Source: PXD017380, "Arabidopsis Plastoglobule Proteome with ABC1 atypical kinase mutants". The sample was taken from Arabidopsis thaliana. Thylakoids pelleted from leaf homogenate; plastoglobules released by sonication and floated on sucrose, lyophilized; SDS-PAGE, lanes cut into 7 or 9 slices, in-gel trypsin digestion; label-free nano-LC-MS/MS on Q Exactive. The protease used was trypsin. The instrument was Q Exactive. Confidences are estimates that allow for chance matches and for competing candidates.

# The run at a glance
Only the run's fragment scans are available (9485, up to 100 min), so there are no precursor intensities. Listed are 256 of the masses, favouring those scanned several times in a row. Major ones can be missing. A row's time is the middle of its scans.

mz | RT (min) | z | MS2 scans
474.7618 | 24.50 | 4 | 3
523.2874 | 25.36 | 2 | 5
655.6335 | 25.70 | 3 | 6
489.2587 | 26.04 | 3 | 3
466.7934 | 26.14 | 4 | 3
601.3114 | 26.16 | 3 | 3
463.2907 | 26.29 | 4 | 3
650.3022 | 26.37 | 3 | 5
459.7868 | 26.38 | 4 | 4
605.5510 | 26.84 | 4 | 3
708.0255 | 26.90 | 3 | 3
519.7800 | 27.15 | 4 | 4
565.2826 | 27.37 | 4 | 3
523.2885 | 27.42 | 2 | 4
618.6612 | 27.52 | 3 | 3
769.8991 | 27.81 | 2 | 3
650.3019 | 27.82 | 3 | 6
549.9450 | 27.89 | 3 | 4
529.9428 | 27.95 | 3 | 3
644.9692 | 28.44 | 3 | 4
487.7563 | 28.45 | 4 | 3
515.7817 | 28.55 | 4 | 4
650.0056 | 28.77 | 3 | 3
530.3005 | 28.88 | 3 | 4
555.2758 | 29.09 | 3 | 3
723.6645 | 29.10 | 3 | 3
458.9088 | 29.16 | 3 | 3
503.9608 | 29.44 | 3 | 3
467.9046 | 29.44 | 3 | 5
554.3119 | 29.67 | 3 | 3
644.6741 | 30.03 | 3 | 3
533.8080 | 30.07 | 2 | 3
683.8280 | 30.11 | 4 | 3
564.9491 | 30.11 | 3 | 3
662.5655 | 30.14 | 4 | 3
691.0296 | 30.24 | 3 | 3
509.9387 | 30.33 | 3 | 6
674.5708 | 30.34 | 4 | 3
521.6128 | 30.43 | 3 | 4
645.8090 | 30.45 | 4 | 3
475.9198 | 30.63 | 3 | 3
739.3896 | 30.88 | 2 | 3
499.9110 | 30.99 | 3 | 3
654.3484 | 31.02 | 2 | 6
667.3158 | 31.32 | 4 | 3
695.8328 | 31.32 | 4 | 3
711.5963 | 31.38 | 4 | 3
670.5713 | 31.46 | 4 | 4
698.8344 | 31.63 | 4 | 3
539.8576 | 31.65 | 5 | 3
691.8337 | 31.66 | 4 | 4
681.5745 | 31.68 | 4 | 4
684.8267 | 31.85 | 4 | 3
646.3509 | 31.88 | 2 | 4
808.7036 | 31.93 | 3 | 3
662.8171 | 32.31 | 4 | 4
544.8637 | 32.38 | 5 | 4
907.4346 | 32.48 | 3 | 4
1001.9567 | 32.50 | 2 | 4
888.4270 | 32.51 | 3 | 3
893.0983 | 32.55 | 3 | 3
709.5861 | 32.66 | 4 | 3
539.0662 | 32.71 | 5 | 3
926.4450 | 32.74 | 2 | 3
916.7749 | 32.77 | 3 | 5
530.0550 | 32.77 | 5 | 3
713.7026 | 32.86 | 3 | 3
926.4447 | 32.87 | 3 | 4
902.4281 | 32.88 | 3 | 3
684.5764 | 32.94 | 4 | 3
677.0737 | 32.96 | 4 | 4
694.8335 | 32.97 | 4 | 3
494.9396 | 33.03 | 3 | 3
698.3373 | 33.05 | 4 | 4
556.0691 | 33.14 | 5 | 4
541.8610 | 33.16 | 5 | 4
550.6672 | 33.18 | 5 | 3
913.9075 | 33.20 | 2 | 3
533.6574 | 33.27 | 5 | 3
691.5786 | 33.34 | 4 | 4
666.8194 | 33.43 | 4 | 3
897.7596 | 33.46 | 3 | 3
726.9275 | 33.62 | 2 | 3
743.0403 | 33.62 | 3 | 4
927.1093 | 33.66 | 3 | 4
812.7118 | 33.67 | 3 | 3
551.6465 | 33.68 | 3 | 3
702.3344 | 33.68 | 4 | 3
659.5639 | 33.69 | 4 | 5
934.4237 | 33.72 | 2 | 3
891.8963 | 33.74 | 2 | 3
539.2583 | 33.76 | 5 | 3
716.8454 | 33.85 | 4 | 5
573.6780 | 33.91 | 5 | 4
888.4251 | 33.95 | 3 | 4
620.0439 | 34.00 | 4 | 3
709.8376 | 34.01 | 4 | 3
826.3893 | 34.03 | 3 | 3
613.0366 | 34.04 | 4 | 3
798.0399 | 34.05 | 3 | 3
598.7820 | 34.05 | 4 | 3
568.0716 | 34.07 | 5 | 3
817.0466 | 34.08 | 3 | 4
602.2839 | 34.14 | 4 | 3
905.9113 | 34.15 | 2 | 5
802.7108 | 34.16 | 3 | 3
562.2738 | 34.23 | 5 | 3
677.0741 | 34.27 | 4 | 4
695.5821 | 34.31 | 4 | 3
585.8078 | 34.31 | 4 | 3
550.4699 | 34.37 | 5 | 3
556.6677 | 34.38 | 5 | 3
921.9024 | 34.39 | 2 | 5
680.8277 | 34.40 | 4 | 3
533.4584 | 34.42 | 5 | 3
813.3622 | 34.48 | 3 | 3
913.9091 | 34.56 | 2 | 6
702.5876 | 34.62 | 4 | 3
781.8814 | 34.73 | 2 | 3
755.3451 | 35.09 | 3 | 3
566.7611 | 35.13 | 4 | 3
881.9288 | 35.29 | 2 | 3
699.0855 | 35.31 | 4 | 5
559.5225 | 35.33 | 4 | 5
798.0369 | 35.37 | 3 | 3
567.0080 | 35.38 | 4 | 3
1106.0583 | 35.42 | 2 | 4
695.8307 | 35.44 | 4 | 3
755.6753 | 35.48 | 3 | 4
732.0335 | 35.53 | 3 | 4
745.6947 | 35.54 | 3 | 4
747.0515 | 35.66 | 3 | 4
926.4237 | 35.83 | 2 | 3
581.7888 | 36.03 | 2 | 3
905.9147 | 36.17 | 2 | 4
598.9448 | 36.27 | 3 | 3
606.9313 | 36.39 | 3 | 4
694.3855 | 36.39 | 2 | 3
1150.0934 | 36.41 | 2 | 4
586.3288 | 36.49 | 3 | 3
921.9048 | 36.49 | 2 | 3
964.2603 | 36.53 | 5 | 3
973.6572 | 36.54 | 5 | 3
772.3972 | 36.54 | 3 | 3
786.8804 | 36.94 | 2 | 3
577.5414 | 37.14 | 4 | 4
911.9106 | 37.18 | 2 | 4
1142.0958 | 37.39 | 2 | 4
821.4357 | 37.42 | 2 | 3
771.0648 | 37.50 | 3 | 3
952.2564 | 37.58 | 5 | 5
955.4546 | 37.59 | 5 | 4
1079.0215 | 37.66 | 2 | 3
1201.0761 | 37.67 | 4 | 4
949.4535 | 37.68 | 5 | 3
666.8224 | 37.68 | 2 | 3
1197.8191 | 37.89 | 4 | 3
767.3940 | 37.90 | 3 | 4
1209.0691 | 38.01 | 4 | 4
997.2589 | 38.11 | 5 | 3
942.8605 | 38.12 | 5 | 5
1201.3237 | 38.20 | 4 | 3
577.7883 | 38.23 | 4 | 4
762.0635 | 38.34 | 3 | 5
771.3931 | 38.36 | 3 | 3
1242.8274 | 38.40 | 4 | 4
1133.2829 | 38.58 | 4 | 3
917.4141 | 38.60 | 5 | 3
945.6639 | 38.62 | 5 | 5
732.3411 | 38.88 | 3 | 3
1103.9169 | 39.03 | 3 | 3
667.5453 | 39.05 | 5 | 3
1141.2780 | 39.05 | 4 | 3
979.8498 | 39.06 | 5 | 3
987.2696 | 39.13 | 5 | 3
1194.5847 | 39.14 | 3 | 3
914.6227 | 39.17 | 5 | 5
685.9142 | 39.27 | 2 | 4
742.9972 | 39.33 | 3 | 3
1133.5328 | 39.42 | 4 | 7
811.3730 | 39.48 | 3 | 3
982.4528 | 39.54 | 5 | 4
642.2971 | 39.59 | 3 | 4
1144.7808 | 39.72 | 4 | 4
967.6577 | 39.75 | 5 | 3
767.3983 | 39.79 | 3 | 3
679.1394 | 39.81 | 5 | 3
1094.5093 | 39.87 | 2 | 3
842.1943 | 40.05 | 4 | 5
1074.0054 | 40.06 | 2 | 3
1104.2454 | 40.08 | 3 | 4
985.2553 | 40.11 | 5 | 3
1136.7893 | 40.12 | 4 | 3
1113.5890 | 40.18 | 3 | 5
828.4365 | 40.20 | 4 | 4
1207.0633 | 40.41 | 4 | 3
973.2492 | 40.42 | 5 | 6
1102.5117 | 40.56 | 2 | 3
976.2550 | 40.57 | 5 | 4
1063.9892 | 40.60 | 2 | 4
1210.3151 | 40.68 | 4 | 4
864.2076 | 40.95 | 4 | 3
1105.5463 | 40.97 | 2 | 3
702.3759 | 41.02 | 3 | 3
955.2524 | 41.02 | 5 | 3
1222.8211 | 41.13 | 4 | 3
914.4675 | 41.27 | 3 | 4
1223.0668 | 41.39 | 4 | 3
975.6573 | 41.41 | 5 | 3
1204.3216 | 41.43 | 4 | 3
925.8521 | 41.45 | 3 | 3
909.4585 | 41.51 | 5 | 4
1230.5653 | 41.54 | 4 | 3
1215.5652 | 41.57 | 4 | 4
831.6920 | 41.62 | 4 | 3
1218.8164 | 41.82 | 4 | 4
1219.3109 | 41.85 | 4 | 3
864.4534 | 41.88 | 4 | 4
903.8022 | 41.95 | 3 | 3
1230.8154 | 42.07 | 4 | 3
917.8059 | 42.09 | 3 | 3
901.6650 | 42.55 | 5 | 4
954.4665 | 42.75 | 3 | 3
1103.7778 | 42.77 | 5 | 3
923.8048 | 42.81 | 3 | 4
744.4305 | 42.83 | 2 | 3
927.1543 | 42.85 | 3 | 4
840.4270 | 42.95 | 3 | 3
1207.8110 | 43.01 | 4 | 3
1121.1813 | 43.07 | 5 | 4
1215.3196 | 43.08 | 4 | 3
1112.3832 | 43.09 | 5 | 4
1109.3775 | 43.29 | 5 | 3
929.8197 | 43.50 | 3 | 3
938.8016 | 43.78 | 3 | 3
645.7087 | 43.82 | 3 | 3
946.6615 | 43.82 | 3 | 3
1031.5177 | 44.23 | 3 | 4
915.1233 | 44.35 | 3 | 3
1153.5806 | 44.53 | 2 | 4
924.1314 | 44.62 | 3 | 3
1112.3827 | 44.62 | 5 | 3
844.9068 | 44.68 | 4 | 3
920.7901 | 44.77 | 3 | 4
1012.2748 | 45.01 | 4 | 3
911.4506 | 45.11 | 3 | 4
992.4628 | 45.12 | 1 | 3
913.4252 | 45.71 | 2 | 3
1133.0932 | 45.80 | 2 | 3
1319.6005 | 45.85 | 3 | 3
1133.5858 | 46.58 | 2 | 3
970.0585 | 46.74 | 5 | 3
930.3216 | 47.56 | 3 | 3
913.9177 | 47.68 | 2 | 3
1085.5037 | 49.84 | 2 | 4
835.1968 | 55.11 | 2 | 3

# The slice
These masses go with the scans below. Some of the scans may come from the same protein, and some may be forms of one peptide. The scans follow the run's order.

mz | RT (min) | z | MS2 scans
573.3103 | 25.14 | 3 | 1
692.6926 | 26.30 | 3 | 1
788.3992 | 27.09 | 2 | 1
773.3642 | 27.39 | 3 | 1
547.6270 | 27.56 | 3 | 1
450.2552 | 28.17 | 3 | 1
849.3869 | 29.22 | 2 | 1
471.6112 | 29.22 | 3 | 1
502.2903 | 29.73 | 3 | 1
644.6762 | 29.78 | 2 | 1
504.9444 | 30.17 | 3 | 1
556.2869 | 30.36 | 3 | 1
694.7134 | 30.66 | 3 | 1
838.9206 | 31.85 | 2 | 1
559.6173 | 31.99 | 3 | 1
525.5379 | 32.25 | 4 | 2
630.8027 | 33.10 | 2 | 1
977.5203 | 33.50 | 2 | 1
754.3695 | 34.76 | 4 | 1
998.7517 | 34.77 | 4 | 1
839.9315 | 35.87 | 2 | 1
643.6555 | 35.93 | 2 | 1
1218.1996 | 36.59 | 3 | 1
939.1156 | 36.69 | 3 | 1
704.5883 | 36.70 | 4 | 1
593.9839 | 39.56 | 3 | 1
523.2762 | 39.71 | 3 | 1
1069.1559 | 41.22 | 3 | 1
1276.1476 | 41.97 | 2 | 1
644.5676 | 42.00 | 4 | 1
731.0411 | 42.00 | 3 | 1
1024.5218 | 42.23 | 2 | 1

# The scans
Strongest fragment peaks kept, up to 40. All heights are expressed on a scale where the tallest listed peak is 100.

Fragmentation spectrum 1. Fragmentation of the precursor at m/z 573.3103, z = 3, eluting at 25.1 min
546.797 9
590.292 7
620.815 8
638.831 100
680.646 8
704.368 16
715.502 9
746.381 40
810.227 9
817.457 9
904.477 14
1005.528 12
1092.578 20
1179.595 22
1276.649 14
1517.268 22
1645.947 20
Top hit: LISGAPSSTSIATNKDR (prob. 99%)
Protein: Uncharacterized protein (AXX17_At3g04370, A0A178V5M3)
Marked peaks: y11 2+ at 590.292; y12 2+ at 638.831; y6 at 704.368; y15 2+ at 746.381; y7 at 817.457; y8 at 904.477; y9 at 1005.528; y10 at 1092.578; y11 at 1179.595; y12 at 1276.649

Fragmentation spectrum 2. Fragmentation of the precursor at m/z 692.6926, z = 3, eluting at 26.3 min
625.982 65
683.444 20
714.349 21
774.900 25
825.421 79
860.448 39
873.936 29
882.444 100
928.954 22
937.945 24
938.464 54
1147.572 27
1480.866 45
Top hit: ALQNTC[Carbamidomethyl]LKTWGGKEENVK (prob. 90%)
Protein: Fructose-bisphosphate aldolase 1, chloroplastic (FBA1, Q9SJU4)
Marked peaks: y13 2+ at 774.900; y14 2+ at 825.421; y8 at 860.448; y15-NH3 2+ at 873.936; y15 2+ at 882.444; y16-NH3 2+ at 937.945; y10 at 1147.572

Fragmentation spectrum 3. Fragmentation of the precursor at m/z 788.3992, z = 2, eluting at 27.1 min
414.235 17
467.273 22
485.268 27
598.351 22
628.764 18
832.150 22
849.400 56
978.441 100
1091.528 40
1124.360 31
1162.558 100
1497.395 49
Top hit: VADKAIESVEETER (prob. 90%)
Protein: Probable plastid-lipid-associated protein 1, chloroplastic (PAP1, O81439)
Marked peaks: b4 at 414.235; b5 at 485.268; b6 at 598.351; y7 at 849.400; y8 at 978.441; y9 at 1091.528; y10 at 1162.558

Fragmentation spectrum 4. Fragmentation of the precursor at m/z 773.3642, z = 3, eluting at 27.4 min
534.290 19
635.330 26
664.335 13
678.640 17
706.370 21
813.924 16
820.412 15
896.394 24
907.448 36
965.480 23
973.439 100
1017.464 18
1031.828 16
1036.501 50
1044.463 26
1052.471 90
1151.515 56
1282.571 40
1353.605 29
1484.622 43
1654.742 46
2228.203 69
Top hit: TIASPGHGIMAMDESNATC[Carbamidomethyl]GK[Methyl]R (prob. 85%); alternatively another sequence or form (prob. 15%)
Protein: Fructose-bisphosphate aldolase 1, chloroplastic (FBA1, Q9SJU4)
Marked peaks: y4 at 534.290; y5 at 635.330; b7 at 664.335; y6 at 706.370; y7 at 820.412; y16 2+ at 896.394; y8 at 907.448; b10 at 965.480; y18 2+ at 973.439; y9 at 1036.501; y20 2+ at 1052.471; y10 at 1151.515; b13 at 1282.571; y12 at 1353.605; y13 at 1484.622; y15 at 1654.742

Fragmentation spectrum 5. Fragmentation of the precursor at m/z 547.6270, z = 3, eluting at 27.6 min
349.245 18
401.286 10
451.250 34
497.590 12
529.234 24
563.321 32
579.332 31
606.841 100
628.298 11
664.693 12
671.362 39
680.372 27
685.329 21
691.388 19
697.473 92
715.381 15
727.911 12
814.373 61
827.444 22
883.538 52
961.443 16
Top hit: GELESGNAGEPAKLIR (prob. 90%)
Protein: Ribulose bisphosphate carboxylase/oxygenase activase, chloroplastic (RCA, P10896)
Marked peaks: y6 2+ at 349.245; y3 at 401.286; y11 2+ at 563.321; y12 2+ at 606.841; y13 2+ at 671.362; y6 at 697.473; y14 2+ at 727.911; y8 at 883.538

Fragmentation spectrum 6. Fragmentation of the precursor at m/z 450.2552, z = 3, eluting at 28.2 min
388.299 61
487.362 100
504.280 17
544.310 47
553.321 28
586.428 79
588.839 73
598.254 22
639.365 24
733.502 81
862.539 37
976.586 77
Top hit: ATAENEFVVLKK (prob. 95%)
Marked peaks: y3 at 388.299; y4 at 487.362; y9-H2O 2+ at 544.310; y9 2+ at 553.321; y5 at 586.428; y10 2+ at 588.839; b6-H2O at 598.254; y11 2+ at 639.365; y6 at 733.502; y7 at 862.539; y8 at 976.586

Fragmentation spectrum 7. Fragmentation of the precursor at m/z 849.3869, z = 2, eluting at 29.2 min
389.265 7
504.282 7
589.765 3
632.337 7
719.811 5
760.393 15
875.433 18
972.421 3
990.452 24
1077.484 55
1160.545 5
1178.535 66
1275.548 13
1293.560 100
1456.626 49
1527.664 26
Top hit: GLAYDTSDDQQDITR (prob. 99%)
Protein: Ribulose bisphosphate carboxylase/oxygenase activase, chloroplastic (RCA, P10896)
Marked peaks: y4 at 504.282; y10 2+ at 589.765; y5 at 632.337; y12-H2O 2+ at 719.811; y6 at 760.393; y7 at 875.433; y8 at 990.452; y9 at 1077.484; y10 at 1178.535; y11-H2O at 1275.548; y11 at 1293.560; y12 at 1456.626; y13 at 1527.664

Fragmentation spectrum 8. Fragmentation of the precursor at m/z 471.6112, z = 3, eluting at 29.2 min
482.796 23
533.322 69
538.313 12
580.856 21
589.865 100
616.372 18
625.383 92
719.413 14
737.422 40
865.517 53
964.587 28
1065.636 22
Top hit: YALTVKDKLSFK (prob. 99%)
Protein: Probable peroxygenase 3 (PXG3, O22788)
Marked peaks: y8 2+ at 482.796; y9 2+ at 533.322; y10-H2O 2+ at 580.856; y10 2+ at 589.865; y11-H2O 2+ at 616.372; y11 2+ at 625.383; y6-H2O at 719.413; y6 at 737.422; y7 at 865.517; y8 at 964.587; y9 at 1065.636

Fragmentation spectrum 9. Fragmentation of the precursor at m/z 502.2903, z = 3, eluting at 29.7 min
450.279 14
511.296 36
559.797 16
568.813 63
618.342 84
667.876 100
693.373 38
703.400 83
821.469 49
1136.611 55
Top hit: VAVVDSIKQDFKR (prob. 99%)
Protein: Uncharacterized protein At2g46100 (O82358)
Marked peaks: y3 at 450.279; y8 2+ at 511.296; y9-H2O 2+ at 559.797; y9 2+ at 568.813; y10 2+ at 618.342; y11 2+ at 667.876; y5 at 693.373; y12 2+ at 703.400; y6 at 821.469; y9 at 1136.611

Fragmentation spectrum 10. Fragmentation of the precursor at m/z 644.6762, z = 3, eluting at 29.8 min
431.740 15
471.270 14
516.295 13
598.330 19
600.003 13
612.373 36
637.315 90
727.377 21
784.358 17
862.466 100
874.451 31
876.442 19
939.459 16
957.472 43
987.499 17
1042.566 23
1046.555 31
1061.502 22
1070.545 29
Top hit: VRNDLEETLPKPYMAR (prob. 90%)
Protein: Probable peroxygenase 3 (PXG3, O22788)
Marked peaks: y7 2+ at 431.740; b5 at 598.330; y5 at 637.315; b6 at 727.377; y7 at 862.466; b8-H2O at 939.459; b8 at 957.472; b9 at 1070.545

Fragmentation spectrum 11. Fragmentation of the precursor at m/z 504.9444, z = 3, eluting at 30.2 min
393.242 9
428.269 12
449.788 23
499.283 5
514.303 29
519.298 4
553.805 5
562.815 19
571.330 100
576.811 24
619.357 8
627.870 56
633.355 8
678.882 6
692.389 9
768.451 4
Top hit: EEINELNRVIQR (prob. 99%)
Marked peaks: y6 2+ at 393.242; y7 2+ at 449.788; y8 2+ at 514.303; y9-NH3 2+ at 562.815; y9 2+ at 571.330; y10-NH3 2+ at 619.357; y10 2+ at 627.870; y11 2+ at 692.389; y6-NH3 at 768.451

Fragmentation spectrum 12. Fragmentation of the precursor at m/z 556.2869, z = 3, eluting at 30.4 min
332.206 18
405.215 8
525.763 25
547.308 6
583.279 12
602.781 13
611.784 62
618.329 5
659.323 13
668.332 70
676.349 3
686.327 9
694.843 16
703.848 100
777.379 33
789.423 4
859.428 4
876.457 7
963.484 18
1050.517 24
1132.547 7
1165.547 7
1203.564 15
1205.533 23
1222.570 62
Top hit: IFALGDSSSLRDSNGK (prob. 99%)
Protein: Alternative NAD(P)H-ubiquinone oxidoreductase C1, chloroplastic/mitochondrial (NDC1, Q8GXR9)
Marked peaks: y4 at 405.215; y10 2+ at 525.763; y11 2+ at 583.279; y12-H2O 2+ at 602.781; y12 2+ at 611.784; y6-NH3 at 659.323; y13 2+ at 668.332; y6 at 676.349; y14-H2O 2+ at 694.843; y14 2+ at 703.848; y15 2+ at 777.379; y7 at 789.423; y8-NH3 at 859.428; y8 at 876.457; y9 at 963.484; y10 at 1050.517; y11 at 1165.547; y12-NH3 at 1205.533; y12 at 1222.570

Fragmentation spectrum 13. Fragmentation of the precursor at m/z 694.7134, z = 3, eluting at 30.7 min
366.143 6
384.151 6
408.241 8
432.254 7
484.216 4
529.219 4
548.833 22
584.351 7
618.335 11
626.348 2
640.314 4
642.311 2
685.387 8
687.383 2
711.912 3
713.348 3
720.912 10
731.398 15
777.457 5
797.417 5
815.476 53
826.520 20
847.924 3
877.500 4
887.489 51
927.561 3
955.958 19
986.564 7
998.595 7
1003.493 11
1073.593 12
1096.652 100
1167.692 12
Top hit: AGEAEALATTAPLAPVTSQRK (prob. 90%)
Protein: Probable peroxygenase 3 (PXG3, O22788)
Marked peaks: y7 2+ at 408.241; b6 at 529.219; y10 2+ at 548.833; y11 2+ at 584.351; y12-NH3 2+ at 626.348; b7 at 642.311; y13 2+ at 685.387; y14-H2O 2+ at 711.912; b8 at 713.348; y14 2+ at 720.912; y15 2+ at 777.457; y7 at 815.476; y17 2+ at 877.500; y10 at 1096.652; y11 at 1167.692

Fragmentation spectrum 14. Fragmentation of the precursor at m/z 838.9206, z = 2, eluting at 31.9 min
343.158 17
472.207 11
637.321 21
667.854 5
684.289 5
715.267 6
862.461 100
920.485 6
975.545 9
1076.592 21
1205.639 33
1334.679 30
Relative to scan 10, the neutral mass is about 255.18 Da lighter. Recurring here: that scan's y5 and y7. Moved by the same mass: scan 10's b5 to 343.158 (b3 here), b6 to 472.207 (b4 here).
Top hit: NDLEETLPKPYMAR (prob. 90%)
Protein: Probable peroxygenase 3 (PXG3, O22788)
Marked peaks: b3 at 343.158; b4 at 472.207; y5 at 637.321; y11 2+ at 667.854; b6-H2O at 684.289; y7 at 862.461; y8 at 975.545; y9 at 1076.592; y10 at 1205.639; y11 at 1334.679

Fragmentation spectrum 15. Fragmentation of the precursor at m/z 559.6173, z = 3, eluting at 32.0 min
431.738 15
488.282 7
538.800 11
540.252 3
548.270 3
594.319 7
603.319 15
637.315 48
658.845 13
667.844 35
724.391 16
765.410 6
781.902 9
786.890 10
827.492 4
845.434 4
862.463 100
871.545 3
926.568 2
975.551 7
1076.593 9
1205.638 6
The same neutral mass as scan 14, at another charge and at about the same time. The peaks in common include that scan's y5, y7, y8, y9, y10 and y11 2+.
Top hit: NDLEETLPKPYMAR (prob. 99%)
Protein: Probable peroxygenase 3 (PXG3, O22788)
Marked peaks: y7 2+ at 431.738; y8 2+ at 488.282; y9 2+ at 538.800; y4 at 540.252; y10-H2O 2+ at 594.319; y10 2+ at 603.319; y5 at 637.315; y11-H2O 2+ at 658.845; y11 2+ at 667.844; y12 2+ at 724.391; y6 at 765.410; y13 2+ at 781.902; y7-NH3 at 845.434; y7 at 862.463; y8 at 975.551; y9 at 1076.593; y10 at 1205.638

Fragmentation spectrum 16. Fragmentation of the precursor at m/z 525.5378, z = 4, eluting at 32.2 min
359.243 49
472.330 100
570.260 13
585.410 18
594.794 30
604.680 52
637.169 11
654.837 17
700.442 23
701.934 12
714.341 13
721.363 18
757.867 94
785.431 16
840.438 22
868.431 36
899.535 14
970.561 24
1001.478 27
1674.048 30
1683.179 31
Top hit: TWGGKEENVKAAQDILLAR (prob. 99%)
Protein: Fructose-bisphosphate aldolase 1, chloroplastic (FBA1, Q9SJU4)
Marked peaks: y3 at 359.243; y4 at 472.330; y5 at 585.410; y17 3+ at 604.680; y6 at 700.442; b14 2+ at 757.867; y14 2+ at 785.431; y8 at 899.535; y9 at 970.561; b9 at 1001.478

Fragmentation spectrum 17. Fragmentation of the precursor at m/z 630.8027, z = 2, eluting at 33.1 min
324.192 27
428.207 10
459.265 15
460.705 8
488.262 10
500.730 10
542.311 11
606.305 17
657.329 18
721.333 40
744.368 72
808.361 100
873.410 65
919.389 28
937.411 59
Top hit: [Gln->pyro-Glu]-QLVESDM[Oxidation]NGLR (prob. 99%)
Marked peaks: b3 at 324.192; y4 at 459.265; y5 at 606.305; y6-CH4SO at 657.329; y6 at 721.333; y7-CH4SO at 744.368; y7 at 808.361; y8-CH4SO at 873.410; y8-H2O at 919.389; y8 at 937.411

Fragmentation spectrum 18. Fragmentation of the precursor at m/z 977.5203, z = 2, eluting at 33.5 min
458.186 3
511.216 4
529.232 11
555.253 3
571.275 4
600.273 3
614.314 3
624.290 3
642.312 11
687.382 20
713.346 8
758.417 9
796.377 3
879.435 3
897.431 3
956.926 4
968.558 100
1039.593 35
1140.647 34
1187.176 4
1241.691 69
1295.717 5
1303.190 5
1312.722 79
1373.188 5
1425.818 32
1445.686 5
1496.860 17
Relative to scan 13, the neutral mass is about 128.09 Da lighter. Shared peaks include scan 13's b6, b7 and b8. Shifted by that mass: that scan's y7 to 687.382 (y6 here), y10 to 968.558 (y9 here), y11 to 1039.593 (y10 here).
Top hit: AGEAEALATTAPLAPVTSQR (prob. 90%)
Protein: Probable peroxygenase 3 (PXG3, O22788)
Marked peaks: b5 at 458.186; b6-H2O at 511.216; b6 at 529.232; a7 at 614.314; b7-H2O at 624.290; b7 at 642.312; y6 at 687.382; b8 at 713.346; y7 at 758.417; b9-H2O at 796.377; b10-H2O at 897.431; y9 at 968.558; y10 at 1039.593; y11 at 1140.647; y12 at 1241.691; y13-NH3 at 1295.717; y13 at 1312.722; y14 at 1425.818; y15 at 1496.860

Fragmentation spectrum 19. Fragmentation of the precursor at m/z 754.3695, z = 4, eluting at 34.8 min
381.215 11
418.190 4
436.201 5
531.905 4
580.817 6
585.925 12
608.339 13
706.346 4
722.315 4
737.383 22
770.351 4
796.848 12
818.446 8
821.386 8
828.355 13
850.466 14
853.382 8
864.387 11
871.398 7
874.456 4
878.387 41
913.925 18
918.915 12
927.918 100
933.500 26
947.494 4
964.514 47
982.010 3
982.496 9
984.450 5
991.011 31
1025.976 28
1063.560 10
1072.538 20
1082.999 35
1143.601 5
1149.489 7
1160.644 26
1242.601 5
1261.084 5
Top hit: AKHGSDSSTYDTEGRYVPVNLENIFSK (prob. 99%)
Protein: Probable peroxygenase 3 (PXG3, O22788)
Marked peaks: y3 at 381.215; b9 2+ at 436.201; y10 2+ at 580.817; b16 3+ at 585.925; y5 at 608.339; y6 at 737.383; b8 at 770.351; b15 2+ at 796.848; y14 2+ at 818.446; y7 at 850.466; b9-H2O at 853.382; b9 at 871.398; y15-NH3 2+ at 874.456; b16 2+ at 878.387; b17-H2O 2+ at 918.915; b17 2+ at 927.918; y16 2+ at 933.500; y8-NH3 at 947.494; y8 at 964.514; y17-H2O 2+ at 982.010; y17-NH3 2+ at 982.496; y17 2+ at 991.011; b19 2+ at 1025.976; y9 at 1063.560; y18 2+ at 1072.538; b20 2+ at 1082.999; y10-NH3 at 1143.601; b11 at 1149.489; y10 at 1160.644; b23 2+ at 1261.084

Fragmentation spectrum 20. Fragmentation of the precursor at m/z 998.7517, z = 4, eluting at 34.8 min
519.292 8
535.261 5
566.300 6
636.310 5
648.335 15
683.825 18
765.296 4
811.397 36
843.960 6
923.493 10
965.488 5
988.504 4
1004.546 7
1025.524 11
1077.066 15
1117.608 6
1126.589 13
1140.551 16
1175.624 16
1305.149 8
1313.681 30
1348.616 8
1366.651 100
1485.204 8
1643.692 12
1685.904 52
Top hit: SGINYTIVRPGGLKNDPPTGNVVM[Oxidation]EPEDTLYEGSISR (prob. 90%)
Protein: Uncharacterized protein At2g34460, chloroplastic (At2g34460, Q8H124)
Marked peaks: y5 at 519.292; b5 at 535.261; b6 at 636.310; y6 at 648.335; y12 2+ at 683.825; y7 at 811.397; b9 at 1004.546; y9 at 1025.524; y10 at 1140.551; b23 2+ at 1175.624; b25-NH3 2+ at 1305.149; b25 2+ at 1313.681; y12-H2O at 1348.616; y12 at 1366.651; b16 at 1685.904

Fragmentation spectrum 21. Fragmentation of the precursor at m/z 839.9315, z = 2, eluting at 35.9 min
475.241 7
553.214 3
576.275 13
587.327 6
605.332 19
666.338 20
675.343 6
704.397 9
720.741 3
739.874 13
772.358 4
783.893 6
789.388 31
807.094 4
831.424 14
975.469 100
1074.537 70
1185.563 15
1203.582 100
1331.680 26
Top hit: LSFKEVWNVTEGNR (prob. 99%)
Protein: Probable peroxygenase 3 (PXG3, O22788)
Marked peaks: y5 at 576.275; b5-H2O at 587.327; b5 at 605.332; y11 2+ at 666.338; y6 at 675.343; b6 at 704.397; y12 2+ at 739.874; y7-NH3 at 772.358; y7 at 789.388; precursor-NH3 2+ at 831.424; y8 at 975.469; y9 at 1074.537; y10-H2O at 1185.563; y10 at 1203.582; y11 at 1331.680

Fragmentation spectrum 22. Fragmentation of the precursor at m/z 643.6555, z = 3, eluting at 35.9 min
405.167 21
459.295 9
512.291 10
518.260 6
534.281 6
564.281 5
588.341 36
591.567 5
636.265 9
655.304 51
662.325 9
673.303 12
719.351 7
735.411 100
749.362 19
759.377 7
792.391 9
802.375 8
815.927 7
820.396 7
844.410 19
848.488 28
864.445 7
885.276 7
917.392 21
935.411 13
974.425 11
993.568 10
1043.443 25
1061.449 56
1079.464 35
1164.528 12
Top hit: EAVRGC[Carbamidomethyl]FDGSLFEQIAK at M+2 (prob. 90%)
Protein: Probable peroxygenase 3 (PXG3, O22788)
Marked peaks: y4 at 459.295; y5 at 588.341; b6-H2O at 655.304; b6 at 673.303; y6 at 735.411; a7 at 792.391; b7-H2O at 802.375; b7 at 820.396; y7 at 848.488; b8-H2O at 917.392; b8 at 935.411; b9-H2O at 974.425; b10-H2O at 1061.449; b10 at 1079.464

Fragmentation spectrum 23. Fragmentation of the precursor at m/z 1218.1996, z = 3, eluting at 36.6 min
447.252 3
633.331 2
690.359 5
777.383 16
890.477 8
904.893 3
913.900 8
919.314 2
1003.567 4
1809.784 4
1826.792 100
Top hit: EDGWMEIELGEFFNEGGLM[Oxidation]SSDEIEMSALENK (prob. 35%); alternatively EDGWMEIELGEFFNEGGLMSSDEIEM[Oxidation]SALENK (prob. 20%); alternatively another sequence or form (prob. 45%)
Localization is not certain.
Protein: Uncharacterized protein (AN1_LOCUS7286, A0A654ER96), if the peptide is right
Marked peaks, assuming the first: y17-H2O 2+ at 904.893; y17 2+ at 913.900; y17-NH3 at 1809.784; b15 at 1826.792

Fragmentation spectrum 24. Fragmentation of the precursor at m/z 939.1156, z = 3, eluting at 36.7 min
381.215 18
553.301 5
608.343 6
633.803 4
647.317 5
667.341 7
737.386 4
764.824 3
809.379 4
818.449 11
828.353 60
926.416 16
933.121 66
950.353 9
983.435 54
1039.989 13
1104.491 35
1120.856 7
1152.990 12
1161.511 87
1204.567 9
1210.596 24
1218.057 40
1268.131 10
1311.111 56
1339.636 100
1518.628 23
Against scan 19, the neutral mass is about 199.12 Da lighter. Recurring here: that scan's y3, y5, y6 and y14 2+. Moved by the same mass, divided by the ion's charge: scan 19's b11 to 950.353 (b9 here), b17 2+ to 828.353 (b15 2+ here), b19 2+ to 926.416 (b17 2+ here), b20 2+ to 983.435 (b18 2+ here), b23 2+ to 1161.511 (b21 2+ here).
Top hit: HGSDSSTYDTEGRYVPVNLENIFSK (prob. 90%)
Protein: Probable peroxygenase 3 (PXG3, O22788)
Marked peaks: y3 at 381.215; internal PVNLE at 553.301; y5 at 608.343; internal PVNLEN at 667.341; y6 at 737.386; y14 2+ at 818.449; b15 2+ at 828.353; b17 2+ at 926.416; b9 at 950.353; b18 2+ at 983.435; b20 2+ at 1104.491; b21 2+ at 1161.511; b22 2+ at 1218.057; y24 2+ at 1339.636

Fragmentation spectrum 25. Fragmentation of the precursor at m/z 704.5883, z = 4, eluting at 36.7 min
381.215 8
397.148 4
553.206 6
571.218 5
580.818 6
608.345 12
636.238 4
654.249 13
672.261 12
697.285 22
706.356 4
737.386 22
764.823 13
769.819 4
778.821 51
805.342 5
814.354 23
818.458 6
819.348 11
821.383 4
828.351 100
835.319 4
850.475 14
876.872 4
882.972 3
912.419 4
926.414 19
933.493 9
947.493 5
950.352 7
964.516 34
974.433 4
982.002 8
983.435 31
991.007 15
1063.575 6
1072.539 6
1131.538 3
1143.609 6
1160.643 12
The same neutral mass as scan 24, at another charge and at about the same time. Shared peaks include that scan's b9, b15 2+, b17 2+, b18 2+, y3, y5, y6 and y14 2+.
Top hit: HGSDSSTYDTEGRYVPVNLENIFSK (prob. 99%)
Protein: Probable peroxygenase 3 (PXG3, O22788)
Marked peaks: y3 at 381.215; b4 at 397.148; b6-H2O at 553.206; b6 at 571.218; y10 2+ at 580.818; y5 at 608.345; b7-H2O at 654.249; b7 at 672.261; b13 2+ at 697.285; y6 at 737.386; b14-H2O 2+ at 769.819; b14 2+ at 778.821; y14 2+ at 818.458; b15-H2O 2+ at 819.348; b15 2+ at 828.351; b8 at 835.319; y7 at 850.475; b16 2+ at 876.872; y15 2+ at 882.972; b17 2+ at 926.414; y16 2+ at 933.493; y8-NH3 at 947.493; b9 at 950.352; y8 at 964.516; b18-H2O 2+ at 974.433; y17-H2O 2+ at 982.002; b18 2+ at 983.435; y17 2+ at 991.007; y9 at 1063.575; y18 2+ at 1072.539; y10-NH3 at 1143.609; y10 at 1160.643

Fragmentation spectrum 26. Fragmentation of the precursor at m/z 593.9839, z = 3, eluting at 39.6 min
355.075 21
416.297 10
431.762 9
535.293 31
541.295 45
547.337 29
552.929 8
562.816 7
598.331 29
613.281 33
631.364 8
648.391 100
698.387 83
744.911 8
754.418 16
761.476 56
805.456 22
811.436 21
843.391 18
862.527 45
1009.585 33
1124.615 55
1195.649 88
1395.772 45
Top hit: ASPETVADFTLTMLKR (prob. 99%)
Protein: Fructose-bisphosphate aldolase 3, chloroplastic (FBA3, Q9ZU52)
Marked peaks: y3 at 416.297; y7 2+ at 431.762; y14 3+ at 541.295; y4 at 547.337; y9 2+ at 562.816; y10 2+ at 598.331; internal PETVAD at 613.281; y5-NH3 at 631.364; y5 at 648.391; y12 2+ at 698.387; y6 at 761.476; y14 2+ at 811.436; y7 at 862.527; y8 at 1009.585; y9 at 1124.615; y10 at 1195.649; y12 at 1395.772

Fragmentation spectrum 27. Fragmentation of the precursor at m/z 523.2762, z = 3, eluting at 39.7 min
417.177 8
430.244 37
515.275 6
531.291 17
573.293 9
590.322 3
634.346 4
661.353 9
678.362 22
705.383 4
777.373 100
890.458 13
Top hit: GFRPGFDIFTPWK (prob. 90%)
Protein: Uncharacterized protein At2g34460, chloroplastic (At2g34460, Q8H124)
Marked peaks: internal PGFD at 417.177; y3 at 430.244; b5 at 515.275; y4 at 531.291; y5 at 678.362; b7 at 777.373; b8 at 890.458

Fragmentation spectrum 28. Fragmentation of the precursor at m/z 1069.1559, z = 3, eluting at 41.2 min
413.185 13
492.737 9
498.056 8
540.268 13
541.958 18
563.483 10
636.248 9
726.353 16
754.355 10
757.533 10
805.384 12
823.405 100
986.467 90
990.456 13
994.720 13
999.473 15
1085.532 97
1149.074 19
Top hit: GMSVMQQHVAFFDQNDDGIVYPWETYK (prob. 60%); alternatively another sequence or form (prob. 40%)
Protein: Probable peroxygenase 3 (PXG3, O22788), if the peptide is right
Marked peaks: internal PWE at 413.185; y4 at 540.268; y5 at 726.353; y6-H2O at 805.384; y6 at 823.405; y7 at 986.467; y8 at 1085.532

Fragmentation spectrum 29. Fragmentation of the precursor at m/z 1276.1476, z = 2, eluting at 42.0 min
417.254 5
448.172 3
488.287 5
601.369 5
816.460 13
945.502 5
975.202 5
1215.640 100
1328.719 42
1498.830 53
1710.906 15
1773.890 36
Top hit: YSSQLAQM[Oxidation]QGLIGNVESQLAEIR (prob. 90%)
Marked peaks: y4 at 488.287; y5 at 601.369; y7 at 816.460; y8 at 945.502; y11 at 1215.640; y12 at 1328.719; y14 at 1498.830

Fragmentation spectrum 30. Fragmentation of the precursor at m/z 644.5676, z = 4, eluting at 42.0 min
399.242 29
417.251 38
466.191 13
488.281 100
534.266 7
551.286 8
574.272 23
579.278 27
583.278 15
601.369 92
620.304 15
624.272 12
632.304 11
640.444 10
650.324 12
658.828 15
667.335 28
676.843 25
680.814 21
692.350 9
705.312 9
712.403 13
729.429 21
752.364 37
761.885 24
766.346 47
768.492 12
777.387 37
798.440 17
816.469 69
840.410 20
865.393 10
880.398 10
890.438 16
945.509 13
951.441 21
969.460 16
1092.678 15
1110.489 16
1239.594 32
Compared with scan 29, the neutral mass is about 23.96 Da heavier. Recurring here: that scan's y4, y5 and y7. Moved by the same mass: scan 29's y8 to 969.460, y11 to 1239.594.
Top hit: YSSQLAQM[Oxidation]QGLIGNVESQLAEIR, carrying an aluminium ion in place of three protons (+23.958 Da) at an undetermined site (prob. 90%)
Marked peaks: y3-H2O at 399.242; y3 at 417.251; b4 at 466.191; y4 at 488.281; a5 at 551.286; b5 at 579.278; y10-NH3 2+ at 583.278; y5 at 601.369; y11 2+ at 620.304; b6-H2O at 632.304; b6 at 650.324; y12 2+ at 676.843; y6-NH3 at 712.403; y6 at 729.429; y14 2+ at 761.885; y7-H2O at 798.440; y7 at 816.469; y16-H2O 2+ at 890.438; y8-H2O at 951.441; y8 at 969.460; b10 at 1110.489; y11 at 1239.594

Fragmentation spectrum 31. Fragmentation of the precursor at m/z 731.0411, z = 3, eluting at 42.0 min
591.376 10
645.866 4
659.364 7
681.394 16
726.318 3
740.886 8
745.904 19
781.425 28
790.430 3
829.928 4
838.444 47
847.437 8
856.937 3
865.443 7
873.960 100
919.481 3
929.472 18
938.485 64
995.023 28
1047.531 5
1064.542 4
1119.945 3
Top hit: SDLEANAEALIQETDFLRR (prob. 75%); alternatively another sequence or form (prob. 25%)
Marked peaks: y4 at 591.376; y10 2+ at 645.866; y11 2+ at 681.394; y12 2+ at 745.904; y13 2+ at 781.425; y6-NH3 at 790.430; y14-NH3 2+ at 829.928; y14 2+ at 838.444; y15-NH3 2+ at 865.443; y15 2+ at 873.960; y7-NH3 at 919.481; y16-H2O 2+ at 929.472; y16 2+ at 938.485; y17 2+ at 995.023; y8-NH3 at 1047.531; y8 at 1064.542

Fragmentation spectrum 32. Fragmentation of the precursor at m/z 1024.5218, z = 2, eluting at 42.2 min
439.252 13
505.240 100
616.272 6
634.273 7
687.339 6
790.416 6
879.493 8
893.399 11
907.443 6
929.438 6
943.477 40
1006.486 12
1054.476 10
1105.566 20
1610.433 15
Top hit: YAAISQDSGLVPIVEPEIM[Oxidation] (prob. 90%)
Protein: Fructose-bisphosphate aldolase 1, chloroplastic (FBA1, Q9SJU4)
Marked peaks: internal PIVE at 439.252; y4 at 505.240; y5-H2O at 616.272; y5 at 634.273; b9 at 893.399; y8 at 943.477; b10 at 1006.486; b11 at 1105.566

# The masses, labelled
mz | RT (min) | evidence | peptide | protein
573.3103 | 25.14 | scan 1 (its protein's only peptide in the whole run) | LISGAPSSTSIATNKDR | Uncharacterized protein (A0A178V5M3) (rests on one peptide)
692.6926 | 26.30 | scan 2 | ALQNTC[Carbamidomethyl]LKTWGGKEENVK | FBA1
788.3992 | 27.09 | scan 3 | VADKAIESVEETER | PAP1
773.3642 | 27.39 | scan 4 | TIASPGHGIMAMDESNATC[Carbamidomethyl]GK[Methyl]R | FBA1
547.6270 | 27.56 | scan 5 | GELESGNAGEPAKLIR | RCA
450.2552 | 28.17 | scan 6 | ATAENEFVVLKK | -
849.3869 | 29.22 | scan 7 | GLAYDTSDDQQDITR | RCA
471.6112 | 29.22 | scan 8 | YALTVKDKLSFK | PXG3
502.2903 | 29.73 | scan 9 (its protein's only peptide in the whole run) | VAVVDSIKQDFKR | Uncharacterized protein At2g46100 (O82358) (rests on one peptide)
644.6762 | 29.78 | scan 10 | VRNDLEETLPKPYMAR | PXG3
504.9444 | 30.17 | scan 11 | EEINELNRVIQR | -
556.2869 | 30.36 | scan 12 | IFALGDSSSLRDSNGK | NDC1
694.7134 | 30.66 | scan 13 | AGEAEALATTAPLAPVTSQRK | PXG3
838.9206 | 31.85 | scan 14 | NDLEETLPKPYMAR | PXG3
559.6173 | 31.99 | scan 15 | NDLEETLPKPYMAR | PXG3
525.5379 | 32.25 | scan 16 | TWGGKEENVKAAQDILLAR | FBA1
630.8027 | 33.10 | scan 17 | [Gln->pyro-Glu]-QLVESDM[Oxidation]NGLR | -
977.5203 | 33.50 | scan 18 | AGEAEALATTAPLAPVTSQR | PXG3
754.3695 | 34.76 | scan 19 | AKHGSDSSTYDTEGRYVPVNLENIFSK | PXG3
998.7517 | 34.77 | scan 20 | SGINYTIVRPGGLKNDPPTGNVVM[Oxidation]EPEDTLYEGSISR | At2g34460
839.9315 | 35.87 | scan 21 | LSFKEVWNVTEGNR | PXG3
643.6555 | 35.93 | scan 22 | EAVRGC[Carbamidomethyl]FDGSLFEQIAK at M+2 | PXG3
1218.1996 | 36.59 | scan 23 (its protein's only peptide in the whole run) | EDGWMEIELGEFFNEGGLM[Oxidation]SSDEIEMSALENK (only a guess) | Uncharacterized protein (A0A654ER96), if the peptide is right (rests on one peptide)
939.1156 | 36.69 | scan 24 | HGSDSSTYDTEGRYVPVNLENIFSK | PXG3
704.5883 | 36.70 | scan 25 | HGSDSSTYDTEGRYVPVNLENIFSK | PXG3
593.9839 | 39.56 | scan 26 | ASPETVADFTLTMLKR | FBA3
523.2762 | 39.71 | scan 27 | GFRPGFDIFTPWK | At2g34460
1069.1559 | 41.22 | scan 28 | GMSVMQQHVAFFDQNDDGIVYPWETYK (uncertain) | PXG3, if the peptide is right
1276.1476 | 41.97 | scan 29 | YSSQLAQM[Oxidation]QGLIGNVESQLAEIR | -
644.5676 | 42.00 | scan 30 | YSSQLAQM[Oxidation]QGLIGNVESQLAEIR plus an aluminium ion in place of three protons (+23.958 Da), site not determined | -
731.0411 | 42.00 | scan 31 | SDLEANAEALIQETDFLRR (uncertain) | -
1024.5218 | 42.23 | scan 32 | YAAISQDSGLVPIVEPEIM[Oxidation] | FBA1

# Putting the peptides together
- Scans 2, 4, 16 and 32: 4 peptides of Fructose-bisphosphate aldolase 1, chloroplastic (FBA1, Q9SJU4). These scans cover residues 62-83, 212-230 and 341-367 of its 399 residues.
- Scans 5 and 7: 2 peptides of Ribulose bisphosphate carboxylase/oxygenase activase, chloroplastic (RCA, P10896). These scans cover residues 73-87 and 192-207 of its 474 residues.
- Scans 8, 10, 13, 14, 15, 18, 19, 21, 22, 24 and 25: 9 peptides of Probable peroxygenase 3 (PXG3, O22788). These scans cover residues 2-38, 131-179 and 211-227 of its 236 residues. Scan 28 may belong here too.
- Scans 20 and 27: 2 peptides of Uncharacterized protein At2g34460, chloroplastic (At2g34460, Q8H124). These scans cover residues 123-135 and 200-236 of its 280 residues.